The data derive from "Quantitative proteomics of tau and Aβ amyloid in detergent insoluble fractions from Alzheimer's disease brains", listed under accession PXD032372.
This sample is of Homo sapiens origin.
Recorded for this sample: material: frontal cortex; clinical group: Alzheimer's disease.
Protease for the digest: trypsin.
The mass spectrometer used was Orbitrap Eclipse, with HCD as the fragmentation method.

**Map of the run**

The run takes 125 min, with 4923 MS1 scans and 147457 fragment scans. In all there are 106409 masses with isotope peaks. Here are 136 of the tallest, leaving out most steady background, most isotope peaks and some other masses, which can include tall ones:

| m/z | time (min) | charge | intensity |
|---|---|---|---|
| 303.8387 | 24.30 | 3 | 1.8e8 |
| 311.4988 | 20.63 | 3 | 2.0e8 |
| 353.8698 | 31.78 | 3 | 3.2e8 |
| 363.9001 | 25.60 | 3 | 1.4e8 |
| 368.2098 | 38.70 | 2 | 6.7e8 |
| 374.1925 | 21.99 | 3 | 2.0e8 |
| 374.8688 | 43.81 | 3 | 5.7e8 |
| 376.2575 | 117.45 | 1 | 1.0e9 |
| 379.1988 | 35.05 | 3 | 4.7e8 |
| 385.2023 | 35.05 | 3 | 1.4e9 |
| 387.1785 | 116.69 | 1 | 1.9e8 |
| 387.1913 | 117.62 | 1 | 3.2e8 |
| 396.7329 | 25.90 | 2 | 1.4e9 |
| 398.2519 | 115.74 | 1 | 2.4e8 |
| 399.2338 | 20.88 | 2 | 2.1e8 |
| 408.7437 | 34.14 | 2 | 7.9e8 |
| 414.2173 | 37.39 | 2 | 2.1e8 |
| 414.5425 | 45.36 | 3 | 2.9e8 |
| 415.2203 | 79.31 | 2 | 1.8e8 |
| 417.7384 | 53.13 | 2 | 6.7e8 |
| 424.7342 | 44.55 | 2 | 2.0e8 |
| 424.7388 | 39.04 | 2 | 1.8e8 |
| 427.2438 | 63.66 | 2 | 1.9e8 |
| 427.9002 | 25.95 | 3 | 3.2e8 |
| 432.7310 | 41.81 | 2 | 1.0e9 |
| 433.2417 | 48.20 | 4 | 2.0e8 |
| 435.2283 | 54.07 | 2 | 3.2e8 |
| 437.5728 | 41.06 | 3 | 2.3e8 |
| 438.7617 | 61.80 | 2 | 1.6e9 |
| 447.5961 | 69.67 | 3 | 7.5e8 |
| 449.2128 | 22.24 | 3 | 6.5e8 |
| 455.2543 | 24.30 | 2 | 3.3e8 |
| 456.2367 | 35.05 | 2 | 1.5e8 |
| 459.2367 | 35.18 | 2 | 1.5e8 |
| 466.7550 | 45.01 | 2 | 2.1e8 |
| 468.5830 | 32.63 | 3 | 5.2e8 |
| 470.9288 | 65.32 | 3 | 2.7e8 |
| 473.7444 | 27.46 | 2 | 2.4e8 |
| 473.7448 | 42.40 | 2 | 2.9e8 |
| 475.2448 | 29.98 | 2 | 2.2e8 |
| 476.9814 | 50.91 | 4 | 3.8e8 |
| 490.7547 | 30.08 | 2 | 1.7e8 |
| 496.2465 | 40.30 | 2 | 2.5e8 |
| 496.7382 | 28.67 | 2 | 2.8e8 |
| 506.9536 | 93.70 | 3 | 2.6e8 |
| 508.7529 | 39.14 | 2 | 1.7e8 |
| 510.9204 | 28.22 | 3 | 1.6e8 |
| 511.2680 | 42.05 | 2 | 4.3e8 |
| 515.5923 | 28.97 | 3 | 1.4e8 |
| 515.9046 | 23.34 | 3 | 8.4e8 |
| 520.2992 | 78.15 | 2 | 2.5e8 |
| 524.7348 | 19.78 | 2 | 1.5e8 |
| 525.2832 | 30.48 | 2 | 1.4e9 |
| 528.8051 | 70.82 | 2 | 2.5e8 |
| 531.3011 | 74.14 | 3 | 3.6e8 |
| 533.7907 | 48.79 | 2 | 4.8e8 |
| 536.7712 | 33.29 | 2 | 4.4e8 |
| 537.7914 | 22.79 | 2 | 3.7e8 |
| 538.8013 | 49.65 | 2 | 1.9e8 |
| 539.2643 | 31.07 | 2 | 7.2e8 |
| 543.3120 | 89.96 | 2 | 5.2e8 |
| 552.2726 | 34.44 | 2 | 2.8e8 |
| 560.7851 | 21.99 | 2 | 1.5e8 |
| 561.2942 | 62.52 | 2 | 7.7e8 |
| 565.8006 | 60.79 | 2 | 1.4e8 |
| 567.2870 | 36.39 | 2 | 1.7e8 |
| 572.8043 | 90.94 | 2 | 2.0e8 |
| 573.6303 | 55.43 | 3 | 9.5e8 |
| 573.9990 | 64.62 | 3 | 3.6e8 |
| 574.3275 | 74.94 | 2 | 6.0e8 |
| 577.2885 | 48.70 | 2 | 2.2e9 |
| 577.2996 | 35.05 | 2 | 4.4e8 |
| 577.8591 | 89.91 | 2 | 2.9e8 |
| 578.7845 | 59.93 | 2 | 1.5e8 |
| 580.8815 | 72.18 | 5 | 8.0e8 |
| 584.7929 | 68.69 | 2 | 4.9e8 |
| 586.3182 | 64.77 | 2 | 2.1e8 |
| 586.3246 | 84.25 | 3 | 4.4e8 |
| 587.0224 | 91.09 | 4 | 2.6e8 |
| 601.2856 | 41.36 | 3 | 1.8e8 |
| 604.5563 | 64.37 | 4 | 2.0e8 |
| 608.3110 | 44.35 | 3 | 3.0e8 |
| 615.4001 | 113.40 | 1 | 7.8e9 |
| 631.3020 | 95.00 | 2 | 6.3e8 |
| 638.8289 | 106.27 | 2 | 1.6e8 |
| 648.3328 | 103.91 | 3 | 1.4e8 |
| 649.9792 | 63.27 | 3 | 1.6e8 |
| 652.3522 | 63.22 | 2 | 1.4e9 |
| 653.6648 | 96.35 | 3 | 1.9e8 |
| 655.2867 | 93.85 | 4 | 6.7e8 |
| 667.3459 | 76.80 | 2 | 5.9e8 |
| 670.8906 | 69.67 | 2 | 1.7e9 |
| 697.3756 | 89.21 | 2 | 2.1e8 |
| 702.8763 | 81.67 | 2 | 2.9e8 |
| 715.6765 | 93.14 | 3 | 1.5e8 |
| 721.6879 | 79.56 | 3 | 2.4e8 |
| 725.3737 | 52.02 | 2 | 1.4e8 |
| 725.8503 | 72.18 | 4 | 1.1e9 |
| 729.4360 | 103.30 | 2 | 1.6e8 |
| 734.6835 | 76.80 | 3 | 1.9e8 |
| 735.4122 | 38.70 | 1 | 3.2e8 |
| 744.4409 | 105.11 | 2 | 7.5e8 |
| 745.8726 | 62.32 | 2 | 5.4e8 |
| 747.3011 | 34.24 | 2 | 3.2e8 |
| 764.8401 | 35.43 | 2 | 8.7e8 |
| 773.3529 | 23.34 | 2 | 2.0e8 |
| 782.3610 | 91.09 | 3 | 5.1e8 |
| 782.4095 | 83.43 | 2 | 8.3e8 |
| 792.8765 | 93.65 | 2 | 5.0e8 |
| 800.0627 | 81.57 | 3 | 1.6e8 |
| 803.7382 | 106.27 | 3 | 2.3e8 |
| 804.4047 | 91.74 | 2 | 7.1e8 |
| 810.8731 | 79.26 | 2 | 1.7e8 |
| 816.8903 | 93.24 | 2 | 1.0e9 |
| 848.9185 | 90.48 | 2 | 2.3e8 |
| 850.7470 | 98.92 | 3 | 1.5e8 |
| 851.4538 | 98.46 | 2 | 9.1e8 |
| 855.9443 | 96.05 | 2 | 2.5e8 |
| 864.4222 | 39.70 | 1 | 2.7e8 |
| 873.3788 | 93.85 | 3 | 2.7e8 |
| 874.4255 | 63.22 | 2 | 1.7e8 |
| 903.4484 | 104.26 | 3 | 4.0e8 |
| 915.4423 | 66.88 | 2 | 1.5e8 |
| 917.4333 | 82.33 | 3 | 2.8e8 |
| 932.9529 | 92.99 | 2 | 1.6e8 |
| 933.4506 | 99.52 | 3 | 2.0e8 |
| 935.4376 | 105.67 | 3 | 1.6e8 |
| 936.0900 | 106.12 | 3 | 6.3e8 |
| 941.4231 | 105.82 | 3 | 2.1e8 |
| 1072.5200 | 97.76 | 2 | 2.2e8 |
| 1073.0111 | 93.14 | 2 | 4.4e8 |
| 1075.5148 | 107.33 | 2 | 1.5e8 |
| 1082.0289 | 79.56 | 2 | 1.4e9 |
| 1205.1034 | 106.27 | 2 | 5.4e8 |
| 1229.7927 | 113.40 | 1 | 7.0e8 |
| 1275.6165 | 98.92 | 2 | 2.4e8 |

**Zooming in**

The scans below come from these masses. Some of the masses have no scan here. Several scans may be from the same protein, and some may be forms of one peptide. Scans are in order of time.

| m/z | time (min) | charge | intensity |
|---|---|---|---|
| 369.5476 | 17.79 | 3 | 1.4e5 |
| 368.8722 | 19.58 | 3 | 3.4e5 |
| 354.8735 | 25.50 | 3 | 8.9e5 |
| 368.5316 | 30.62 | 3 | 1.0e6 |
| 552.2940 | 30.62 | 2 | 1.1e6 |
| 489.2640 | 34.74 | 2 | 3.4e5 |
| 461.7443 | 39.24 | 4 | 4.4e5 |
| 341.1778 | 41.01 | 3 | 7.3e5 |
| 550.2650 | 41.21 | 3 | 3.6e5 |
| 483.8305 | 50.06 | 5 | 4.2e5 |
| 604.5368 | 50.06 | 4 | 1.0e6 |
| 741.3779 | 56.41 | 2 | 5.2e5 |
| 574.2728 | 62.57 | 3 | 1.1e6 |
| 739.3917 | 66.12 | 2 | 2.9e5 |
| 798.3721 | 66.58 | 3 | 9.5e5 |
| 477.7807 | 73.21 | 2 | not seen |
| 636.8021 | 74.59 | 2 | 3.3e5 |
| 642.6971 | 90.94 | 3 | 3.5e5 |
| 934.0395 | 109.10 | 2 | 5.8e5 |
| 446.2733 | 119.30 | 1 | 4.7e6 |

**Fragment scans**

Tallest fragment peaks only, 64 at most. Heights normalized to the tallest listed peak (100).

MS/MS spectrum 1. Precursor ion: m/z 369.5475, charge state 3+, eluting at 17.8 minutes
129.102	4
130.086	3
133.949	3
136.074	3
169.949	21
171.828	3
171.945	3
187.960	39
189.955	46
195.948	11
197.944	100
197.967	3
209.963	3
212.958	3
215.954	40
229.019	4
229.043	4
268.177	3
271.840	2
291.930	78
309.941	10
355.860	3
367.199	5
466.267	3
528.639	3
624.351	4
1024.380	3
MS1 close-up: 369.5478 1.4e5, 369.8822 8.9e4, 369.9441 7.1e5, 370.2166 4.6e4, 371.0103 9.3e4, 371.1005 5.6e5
Potential peptides:
1) KRPTSAVGYK: 60%
Identified fragments: 129.10 y(1)-H2O; 130.09 y(1)-NH3; 136.07 Y immonium; 268.18 b(2)-NH3; 367.20 y(3); 466.27 y(4); 624.35 b(6)-NH3

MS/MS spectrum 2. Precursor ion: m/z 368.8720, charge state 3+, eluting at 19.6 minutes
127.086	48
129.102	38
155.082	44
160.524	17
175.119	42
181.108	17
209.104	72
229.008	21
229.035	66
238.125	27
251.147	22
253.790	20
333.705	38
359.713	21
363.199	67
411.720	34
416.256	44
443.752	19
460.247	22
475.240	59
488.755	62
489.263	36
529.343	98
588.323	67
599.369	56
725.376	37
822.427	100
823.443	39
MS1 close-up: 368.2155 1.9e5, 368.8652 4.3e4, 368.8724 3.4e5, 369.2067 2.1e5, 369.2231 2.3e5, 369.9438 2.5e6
Potential peptides:
1) KGPPHLHYR: 99%
Identified fragments: 127.09 int. GP-CO; 155.08 int. GP; 175.12 y(1); 238.13 y(3)++; 251.15 int. HL; 363.20 y(5)++; 411.72 y(6)++; 460.25 y(7)++; 475.24 y(3); 488.76 y(8)++; 588.32 y(4); 725.38 y(5); 822.43 y(6)

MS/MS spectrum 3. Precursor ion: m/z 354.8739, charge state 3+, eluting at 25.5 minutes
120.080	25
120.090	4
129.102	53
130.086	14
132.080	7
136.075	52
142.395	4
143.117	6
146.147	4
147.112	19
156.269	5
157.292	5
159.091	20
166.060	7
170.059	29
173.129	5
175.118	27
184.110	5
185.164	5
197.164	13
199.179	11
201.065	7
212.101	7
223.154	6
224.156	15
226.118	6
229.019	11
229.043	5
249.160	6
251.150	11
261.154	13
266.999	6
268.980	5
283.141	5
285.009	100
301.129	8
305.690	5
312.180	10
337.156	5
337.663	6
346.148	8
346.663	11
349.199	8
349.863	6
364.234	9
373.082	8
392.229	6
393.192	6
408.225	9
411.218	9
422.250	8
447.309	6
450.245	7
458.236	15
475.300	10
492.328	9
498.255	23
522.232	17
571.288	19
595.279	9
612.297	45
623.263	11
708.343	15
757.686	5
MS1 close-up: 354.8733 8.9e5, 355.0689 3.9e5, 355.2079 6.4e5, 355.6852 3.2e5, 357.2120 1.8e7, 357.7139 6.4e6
Potential peptides:
1) KIIHYFNK: 99%
Identified fragments: 120.08 F immonium; 129.10 y(1)-H2O; 130.09 y(1)-NH3; 136.08 Y immonium; 147.11 y(1); 261.15 y(2); 349.20 prec-NH3+++; 364.23 int. IIH; 408.23 y(3); 411.22 y(6)++; 450.25 b(7)-NH3++; 475.30 b(4)-NH3; 492.33 b(4); 571.29 y(4); 708.34 y(5)

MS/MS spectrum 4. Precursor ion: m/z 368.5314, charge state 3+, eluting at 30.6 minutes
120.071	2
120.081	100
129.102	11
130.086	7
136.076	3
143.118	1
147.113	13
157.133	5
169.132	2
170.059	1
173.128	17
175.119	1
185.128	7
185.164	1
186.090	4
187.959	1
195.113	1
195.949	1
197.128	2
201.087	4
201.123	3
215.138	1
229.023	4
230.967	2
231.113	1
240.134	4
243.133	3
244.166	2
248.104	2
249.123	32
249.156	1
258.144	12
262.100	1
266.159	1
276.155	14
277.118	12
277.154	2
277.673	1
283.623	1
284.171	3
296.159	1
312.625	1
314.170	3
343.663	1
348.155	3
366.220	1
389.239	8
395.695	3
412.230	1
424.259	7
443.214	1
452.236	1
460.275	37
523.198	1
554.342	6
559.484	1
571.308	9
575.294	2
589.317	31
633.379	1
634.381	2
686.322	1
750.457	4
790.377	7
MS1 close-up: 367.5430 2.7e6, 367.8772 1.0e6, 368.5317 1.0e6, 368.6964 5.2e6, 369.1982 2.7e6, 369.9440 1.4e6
Potential peptides:
1) SLISQYQHK: 90%
Identified fragments: 129.10 y(1)-H2O; 130.09 y(1)-NH3; 136.08 Y immonium; 147.11 y(1); 173.13 a(2); 201.12 b(2); 266.16 y(2)-H2O; 284.17 y(2); 343.66 y(5)-NH3++; 395.70 y(6)++; 412.23 y(3); 452.24 y(7)++; 575.29 y(4); 686.32 y(5)-NH3; 790.38 y(6)

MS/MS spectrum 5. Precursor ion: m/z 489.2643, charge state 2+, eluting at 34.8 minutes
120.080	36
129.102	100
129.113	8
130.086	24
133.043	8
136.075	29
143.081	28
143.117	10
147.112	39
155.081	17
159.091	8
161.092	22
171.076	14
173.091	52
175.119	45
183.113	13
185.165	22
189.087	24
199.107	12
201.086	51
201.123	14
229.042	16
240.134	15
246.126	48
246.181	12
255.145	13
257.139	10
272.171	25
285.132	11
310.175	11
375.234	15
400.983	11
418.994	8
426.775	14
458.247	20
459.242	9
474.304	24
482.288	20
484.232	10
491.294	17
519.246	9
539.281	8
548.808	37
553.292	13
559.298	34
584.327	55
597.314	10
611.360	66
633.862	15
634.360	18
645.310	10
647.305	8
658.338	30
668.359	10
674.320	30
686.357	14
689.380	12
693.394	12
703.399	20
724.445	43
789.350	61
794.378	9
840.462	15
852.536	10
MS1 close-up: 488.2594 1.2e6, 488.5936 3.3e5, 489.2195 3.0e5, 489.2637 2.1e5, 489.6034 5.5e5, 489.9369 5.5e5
Potential peptides:
1) HFAGALAYK: 99%
Identified fragments: 120.08 F immonium; 129.10 y(1)-H2O; 130.09 y(1)-NH3; 136.08 Y immonium; 147.11 y(1); 257.14 a(2); 285.13 b(2); 310.18 y(2); 484.23 b(5); 597.31 b(6); 668.36 b(7); 693.39 y(7); 840.46 y(8)
Probable second peptide in the scan: AEVADEKLHVTVR, 3+, precursor 489.60. Ions: 175.12 y(1); 201.09 b(2); 375.23 y(3); 474.30 y(4); 611.36 y(5); 724.45 y(6); 852.54 y(7)

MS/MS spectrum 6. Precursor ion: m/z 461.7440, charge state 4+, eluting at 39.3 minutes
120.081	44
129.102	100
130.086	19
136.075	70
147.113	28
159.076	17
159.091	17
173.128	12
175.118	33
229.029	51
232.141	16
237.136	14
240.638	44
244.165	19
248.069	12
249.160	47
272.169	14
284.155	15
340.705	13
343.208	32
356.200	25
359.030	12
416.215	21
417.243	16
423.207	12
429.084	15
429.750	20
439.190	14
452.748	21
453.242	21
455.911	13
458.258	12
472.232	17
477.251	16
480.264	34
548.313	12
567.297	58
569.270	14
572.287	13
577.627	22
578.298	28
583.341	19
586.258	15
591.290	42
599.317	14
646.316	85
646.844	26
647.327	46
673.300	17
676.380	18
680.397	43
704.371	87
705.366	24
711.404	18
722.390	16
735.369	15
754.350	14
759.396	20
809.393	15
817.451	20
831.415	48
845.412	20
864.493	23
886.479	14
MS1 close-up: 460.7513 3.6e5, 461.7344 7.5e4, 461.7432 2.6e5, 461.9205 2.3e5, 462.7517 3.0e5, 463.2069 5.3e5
Potential peptides:
1) ISDVHFSVKPSASASSPK: 90%
Identified fragments: 120.08 F immonium; 129.10 y(1)-H2O; 130.09 y(1)-NH3; 147.11 y(1); 173.13 a(2); 244.17 y(2); 416.22 y(9)++; 439.19 int. SDVH; 472.23 y(5)-NH3; 477.25 y(14)+++; 480.26 y(10)++; 577.63 y(17)+++; 599.32 b(11)++; 646.84 y(13)++; 647.33 y(7); 705.37 b(14)-NH3++; 831.42 y(9)

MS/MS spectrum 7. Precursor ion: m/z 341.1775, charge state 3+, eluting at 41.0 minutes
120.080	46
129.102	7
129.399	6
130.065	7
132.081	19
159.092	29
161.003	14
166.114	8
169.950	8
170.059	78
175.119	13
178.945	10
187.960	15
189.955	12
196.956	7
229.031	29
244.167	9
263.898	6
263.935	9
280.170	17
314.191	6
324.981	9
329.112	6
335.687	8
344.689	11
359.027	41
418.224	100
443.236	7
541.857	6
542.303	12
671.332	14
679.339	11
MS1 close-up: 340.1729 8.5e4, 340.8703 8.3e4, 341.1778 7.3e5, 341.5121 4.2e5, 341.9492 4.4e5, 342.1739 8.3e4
Potential peptides:
1) WFEVERR: 99%
Identified fragments: 120.08 F immonium; 159.09 W immonium; 166.11 y(2)++; 175.12 y(1); 280.17 y(4)++; 314.19 y(2)-NH3; 335.69 y(5)-H2O++; 344.69 y(5)++; 418.22 y(6)++; 443.24 y(3)-NH3; 542.30 y(4)-NH3

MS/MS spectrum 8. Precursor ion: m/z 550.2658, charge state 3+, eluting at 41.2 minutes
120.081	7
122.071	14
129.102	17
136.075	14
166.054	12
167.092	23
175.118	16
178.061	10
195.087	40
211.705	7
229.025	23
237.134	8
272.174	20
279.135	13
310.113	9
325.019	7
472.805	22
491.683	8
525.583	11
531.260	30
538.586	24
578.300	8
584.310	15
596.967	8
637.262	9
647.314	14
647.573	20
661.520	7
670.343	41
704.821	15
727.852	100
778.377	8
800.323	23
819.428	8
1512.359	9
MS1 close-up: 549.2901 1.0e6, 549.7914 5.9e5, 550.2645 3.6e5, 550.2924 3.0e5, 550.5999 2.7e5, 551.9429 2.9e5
Potential peptides:
1) GHDYERLEAFQQR: 90%
Identified fragments: 120.08 F immonium; 136.08 Y immonium; 167.09 a(2); 175.12 y(1); 195.09 b(2); 310.11 b(3); 531.26 y(12)+++; 578.30 y(4); 670.34 y(10)++; 727.85 y(11)++; 778.38 y(6)

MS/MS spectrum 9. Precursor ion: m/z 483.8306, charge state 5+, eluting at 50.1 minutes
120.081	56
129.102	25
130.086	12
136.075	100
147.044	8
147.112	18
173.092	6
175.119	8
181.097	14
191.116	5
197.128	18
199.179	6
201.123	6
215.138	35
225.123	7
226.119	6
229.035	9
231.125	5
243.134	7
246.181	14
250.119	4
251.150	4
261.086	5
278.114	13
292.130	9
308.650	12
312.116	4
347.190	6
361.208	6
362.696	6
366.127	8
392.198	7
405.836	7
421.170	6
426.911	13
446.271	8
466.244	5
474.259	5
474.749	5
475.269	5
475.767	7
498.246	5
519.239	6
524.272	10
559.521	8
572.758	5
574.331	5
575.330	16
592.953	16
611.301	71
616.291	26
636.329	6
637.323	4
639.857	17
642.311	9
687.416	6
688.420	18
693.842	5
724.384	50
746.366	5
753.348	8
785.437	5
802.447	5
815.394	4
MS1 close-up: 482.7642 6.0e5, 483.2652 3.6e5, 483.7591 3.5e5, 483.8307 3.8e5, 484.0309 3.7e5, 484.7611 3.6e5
Potential peptides:
1) YQEAFFDKDYINKHPGDAEK: 99%
Identified fragments: 120.08 F immonium; 129.10 y(1)-H2O; 130.09 y(1)-NH3; 136.08 Y immonium; 147.11 y(1); 292.13 b(2); 308.65 y(6)++; 347.19 y(3); 421.17 b(3); 498.25 y(9)++; 519.24 y(5); 592.95 y(15)+++; 616.29 y(6); 636.33 y(11)++; 693.84 y(12)++; 753.35 y(7); 815.39 y(14)++

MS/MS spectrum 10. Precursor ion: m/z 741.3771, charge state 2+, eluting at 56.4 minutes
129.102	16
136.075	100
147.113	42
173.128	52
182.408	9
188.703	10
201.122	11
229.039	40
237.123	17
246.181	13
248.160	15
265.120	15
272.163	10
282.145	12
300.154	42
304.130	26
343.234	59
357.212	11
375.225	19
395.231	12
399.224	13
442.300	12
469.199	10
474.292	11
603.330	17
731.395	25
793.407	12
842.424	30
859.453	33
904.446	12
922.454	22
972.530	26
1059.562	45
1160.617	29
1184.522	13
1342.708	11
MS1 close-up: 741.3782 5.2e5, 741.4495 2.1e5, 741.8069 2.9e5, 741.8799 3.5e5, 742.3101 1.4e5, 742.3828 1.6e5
Potential peptides:
1) GTYTSLQQEVEVK: 99%
Identified fragments: 129.10 y(1)-H2O; 136.08 Y immonium; 147.11 y(1); 173.13 int. SL-CO; 201.12 int. SL; 237.12 int. TY-CO; 246.18 y(2); 265.12 int. TY; 304.13 b(3)-H2O; 357.21 y(3)-H2O; 375.23 y(3); 474.29 y(4); 603.33 y(5); 731.40 y(6); 842.42 y(7)-NH3; 859.45 y(7); 972.53 y(8); 1059.56 y(9); 1160.62 y(10)

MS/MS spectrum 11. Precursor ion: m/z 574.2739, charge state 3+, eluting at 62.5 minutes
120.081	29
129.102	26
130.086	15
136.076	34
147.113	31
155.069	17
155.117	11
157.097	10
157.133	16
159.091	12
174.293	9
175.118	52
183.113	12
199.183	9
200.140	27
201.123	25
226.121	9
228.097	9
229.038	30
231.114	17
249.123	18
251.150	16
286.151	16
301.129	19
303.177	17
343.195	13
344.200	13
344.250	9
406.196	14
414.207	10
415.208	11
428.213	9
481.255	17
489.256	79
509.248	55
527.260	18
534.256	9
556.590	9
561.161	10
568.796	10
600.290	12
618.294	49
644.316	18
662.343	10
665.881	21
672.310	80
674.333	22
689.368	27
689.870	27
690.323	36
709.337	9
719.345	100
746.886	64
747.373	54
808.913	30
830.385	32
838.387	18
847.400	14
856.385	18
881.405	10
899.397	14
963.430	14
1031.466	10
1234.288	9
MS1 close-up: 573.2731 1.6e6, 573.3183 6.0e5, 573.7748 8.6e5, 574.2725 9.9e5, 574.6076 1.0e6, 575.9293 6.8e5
Potential peptides:
1) EFLHYPSQTEWQR: 99%
Identified fragments: 120.08 F immonium; 136.08 Y immonium; 159.09 W immonium; 175.12 y(1); 249.12 a(2); 251.15 int. LH; 286.15 y(2)-NH3; 301.13 int. HY; 303.18 y(2); 489.26 y(3); 509.25 b(4)-H2O; 527.26 b(4); 600.29 y(4)-H2O; 618.29 y(4); 672.31 b(5)-H2O; 690.32 b(5); 719.35 y(5); 847.40 y(6)

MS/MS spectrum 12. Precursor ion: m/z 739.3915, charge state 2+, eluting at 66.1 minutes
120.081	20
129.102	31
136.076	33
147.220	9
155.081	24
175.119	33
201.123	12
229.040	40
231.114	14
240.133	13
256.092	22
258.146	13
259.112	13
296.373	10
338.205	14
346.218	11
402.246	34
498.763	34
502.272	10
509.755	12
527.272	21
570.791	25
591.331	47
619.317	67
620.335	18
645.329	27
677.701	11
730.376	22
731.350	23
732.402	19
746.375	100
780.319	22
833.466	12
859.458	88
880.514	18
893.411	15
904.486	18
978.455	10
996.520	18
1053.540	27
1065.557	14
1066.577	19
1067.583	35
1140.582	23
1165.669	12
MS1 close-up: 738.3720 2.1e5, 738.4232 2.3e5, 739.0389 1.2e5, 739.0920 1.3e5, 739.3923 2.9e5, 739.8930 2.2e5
Potential peptides:
1) (-17.03)-QLLSGHLTQDQVR: 99%
Identified fragments: 175.12 y(1); 201.12 int. LS; 240.13 int. LSG-H2O; 258.15 int. LSG; 338.21 b(3); 402.25 y(3); 498.76 y(8)++; 527.27 y(9)++; 570.79 y(10)++; 619.32 b(6); 645.33 y(5); 730.38 prec-H2O++; 732.40 b(7); 746.38 y(6); 859.46 y(7); 996.52 y(8); 1053.54 y(9); 1140.58 y(10)

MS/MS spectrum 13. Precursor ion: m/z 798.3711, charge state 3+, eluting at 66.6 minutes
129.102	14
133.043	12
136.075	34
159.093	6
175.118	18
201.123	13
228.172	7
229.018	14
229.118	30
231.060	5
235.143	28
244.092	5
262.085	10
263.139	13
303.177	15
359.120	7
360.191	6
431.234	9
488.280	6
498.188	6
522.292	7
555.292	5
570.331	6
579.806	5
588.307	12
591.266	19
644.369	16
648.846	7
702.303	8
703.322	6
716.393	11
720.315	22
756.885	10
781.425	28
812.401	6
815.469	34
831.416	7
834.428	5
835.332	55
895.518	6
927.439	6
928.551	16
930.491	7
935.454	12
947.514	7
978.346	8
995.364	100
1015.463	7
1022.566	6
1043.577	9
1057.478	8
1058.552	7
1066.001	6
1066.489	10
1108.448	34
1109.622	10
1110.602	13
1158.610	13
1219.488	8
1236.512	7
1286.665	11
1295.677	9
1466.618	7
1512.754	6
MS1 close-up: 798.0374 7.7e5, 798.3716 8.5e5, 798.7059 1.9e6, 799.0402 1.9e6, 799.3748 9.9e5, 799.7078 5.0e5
Potential peptides:
1) VYTC(+57.02)NNESEWSQIHENIIR via the M+1 peak: 85%
Identified fragments: 133.04 C(cam) immonium; 136.08 Y immonium; 159.09 W immonium; 175.12 y(1); 235.14 a(2); 263.14 b(2); 644.37 y(5); 781.43 y(6); 1022.57 y(8); 1295.68 y(10)

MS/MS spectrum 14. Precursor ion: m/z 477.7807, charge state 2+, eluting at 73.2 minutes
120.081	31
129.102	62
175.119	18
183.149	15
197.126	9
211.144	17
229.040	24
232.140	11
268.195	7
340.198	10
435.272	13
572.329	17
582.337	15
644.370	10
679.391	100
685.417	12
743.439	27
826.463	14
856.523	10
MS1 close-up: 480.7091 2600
Potential peptides:
1) KFPFFLR: 99%
Identified fragments: 120.08 F immonium; 175.12 y(1); 340.20 y(5)++; 435.27 y(3); 582.34 y(4); 679.39 y(5); 826.46 y(6)

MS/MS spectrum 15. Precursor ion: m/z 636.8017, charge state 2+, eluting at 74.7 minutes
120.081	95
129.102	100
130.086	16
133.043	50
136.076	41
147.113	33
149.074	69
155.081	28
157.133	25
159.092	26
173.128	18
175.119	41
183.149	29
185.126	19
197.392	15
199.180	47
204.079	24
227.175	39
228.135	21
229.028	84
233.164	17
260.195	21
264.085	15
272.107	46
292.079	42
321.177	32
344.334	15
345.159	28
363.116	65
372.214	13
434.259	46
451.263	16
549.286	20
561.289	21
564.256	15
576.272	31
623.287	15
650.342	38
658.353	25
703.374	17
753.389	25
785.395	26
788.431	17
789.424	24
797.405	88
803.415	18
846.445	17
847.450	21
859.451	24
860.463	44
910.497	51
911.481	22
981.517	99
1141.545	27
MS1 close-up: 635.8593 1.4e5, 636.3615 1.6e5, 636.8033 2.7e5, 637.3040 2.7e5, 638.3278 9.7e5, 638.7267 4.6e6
Potential peptides:
1) MC(+57.02)ALFTDLSSK: 99%
Identified fragments: 120.08 F immonium; 129.10 y(1)-H2O; 130.09 y(1)-NH3; 133.04 C(cam) immonium; 147.11 y(1); 264.09 a(2); 292.08 b(2); 321.18 y(3); 345.16 int. C(+57.02)AL; 363.12 b(3); 434.26 y(4); 549.29 y(5); 650.34 y(6); 797.41 y(7); 910.50 y(8); 981.52 y(9); 1141.55 y(10)

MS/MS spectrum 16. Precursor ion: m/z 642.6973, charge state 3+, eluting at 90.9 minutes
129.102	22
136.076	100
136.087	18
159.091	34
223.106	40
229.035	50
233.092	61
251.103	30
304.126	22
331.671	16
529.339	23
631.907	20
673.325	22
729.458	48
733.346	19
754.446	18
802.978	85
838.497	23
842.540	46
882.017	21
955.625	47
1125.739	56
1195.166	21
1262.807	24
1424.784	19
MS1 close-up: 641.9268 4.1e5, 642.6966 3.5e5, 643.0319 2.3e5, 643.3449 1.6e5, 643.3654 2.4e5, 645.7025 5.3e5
Potential peptides:
1) YSAPSASHGLIISLQLLR: 99%
Identified fragments: 136.08 Y immonium; 223.11 a(2); 233.09 b(2)-H2O; 251.10 b(2); 304.13 b(3)-H2O; 529.34 y(4); 631.91 y(11)++; 729.46 y(6); 754.45 y(14)++; 802.98 y(15)++; 838.50 y(16)++; 842.54 y(7); 882.02 y(17)++; 955.63 y(8); 1125.74 y(10); 1262.81 y(11)

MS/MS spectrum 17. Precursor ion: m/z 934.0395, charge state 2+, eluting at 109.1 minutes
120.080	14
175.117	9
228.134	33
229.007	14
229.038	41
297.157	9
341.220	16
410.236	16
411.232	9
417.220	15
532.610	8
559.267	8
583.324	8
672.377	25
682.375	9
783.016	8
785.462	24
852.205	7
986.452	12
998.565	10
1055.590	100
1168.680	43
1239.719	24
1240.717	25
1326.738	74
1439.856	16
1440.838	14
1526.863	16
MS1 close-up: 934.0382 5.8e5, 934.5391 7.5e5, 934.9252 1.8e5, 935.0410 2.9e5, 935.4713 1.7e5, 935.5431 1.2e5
Potential peptides:
1) INLSLSALGNVIAALAGNR: 99%
Identified fragments: 175.12 y(1); 228.13 b(2); 341.22 b(3); 410.24 b(4)-H2O; 417.22 y(4); 672.38 y(7); 682.38 b(7)-NH3; 785.46 y(8); 998.57 y(10); 1055.59 y(11); 1168.68 y(12); 1239.72 y(13); 1240.72 y(13) isotope; 1326.74 y(14); 1439.86 y(15); 1526.86 y(16)

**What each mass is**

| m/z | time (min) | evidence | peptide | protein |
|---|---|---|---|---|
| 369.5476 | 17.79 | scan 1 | KRPTSAVGYK (uncertain) | KIF3C, if the peptide is right |
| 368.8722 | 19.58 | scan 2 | KGPPHLHYR | DOCK3 |
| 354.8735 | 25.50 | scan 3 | KIIHYFNK | DOCK3 |
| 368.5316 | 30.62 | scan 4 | SLISQYQHK | DOCK3 |
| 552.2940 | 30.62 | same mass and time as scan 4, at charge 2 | SLISQYQHK | DOCK3 |
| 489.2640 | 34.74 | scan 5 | HFAGALAYK | DOCK3 |
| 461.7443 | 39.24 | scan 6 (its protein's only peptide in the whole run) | ISDVHFSVKPSASASSPK | CBX6 (rests on one peptide) |
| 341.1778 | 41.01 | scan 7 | WFEVERR | DOCK3 |
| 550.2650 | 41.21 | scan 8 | GHDYERLEAFQQR | DOCK3 (or a close relative) |
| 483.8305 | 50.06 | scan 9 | YQEAFFDKDYINKHPGDAEK | DOCK3 |
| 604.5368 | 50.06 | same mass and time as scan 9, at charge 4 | YQEAFFDKDYINKHPGDAEK | DOCK3 |
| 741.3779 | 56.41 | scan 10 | GTYTSLQQEVEVK | KIF3C |
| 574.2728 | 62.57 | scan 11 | EFLHYPSQTEWQR | DOCK3 |
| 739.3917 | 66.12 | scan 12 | (-17.03)-QLLSGHLTQDQVR | DOCK3 |
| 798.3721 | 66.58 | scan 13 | VYTC(+57.02)NNESEWSQIHENIIR via the M+1 peak | DOCK3 |
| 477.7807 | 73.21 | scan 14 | KFPFFLR | DOCK3 (or a close relative) |
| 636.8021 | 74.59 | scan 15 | MC(+57.02)ALFTDLSSK | DOCK3 |
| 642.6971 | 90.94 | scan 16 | YSAPSASHGLIISLQLLR | DOCK3 |
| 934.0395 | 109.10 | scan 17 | INLSLSALGNVIAALAGNR | KIF3C |
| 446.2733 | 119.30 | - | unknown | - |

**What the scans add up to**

- Scans 2, 3, 4, 5, 7, 8, 9, 11, 12, 13, 14, 15 and 16: 13 peptides of Dedicator of cytokinesis protein 3 (DOCK3, Q8IZD9). These scans cover residues 128-140, 271-281, 306-314, 344-362, 368-385, 693-701, 1277-1289, 1296-1303, 1363-1369, 1377-1389, 1493-1499, 1523-1531 and 1559-1578 of its 2030 residues. 2 of the peptides could also come from a close relative.
- Scans 10 and 17: 2 peptides of Kinesin-like protein KIF3C (KIF3C, O14782). These scans cover residues 293-311 and 572-584 of its 793 residues. Scan 1 may belong here too.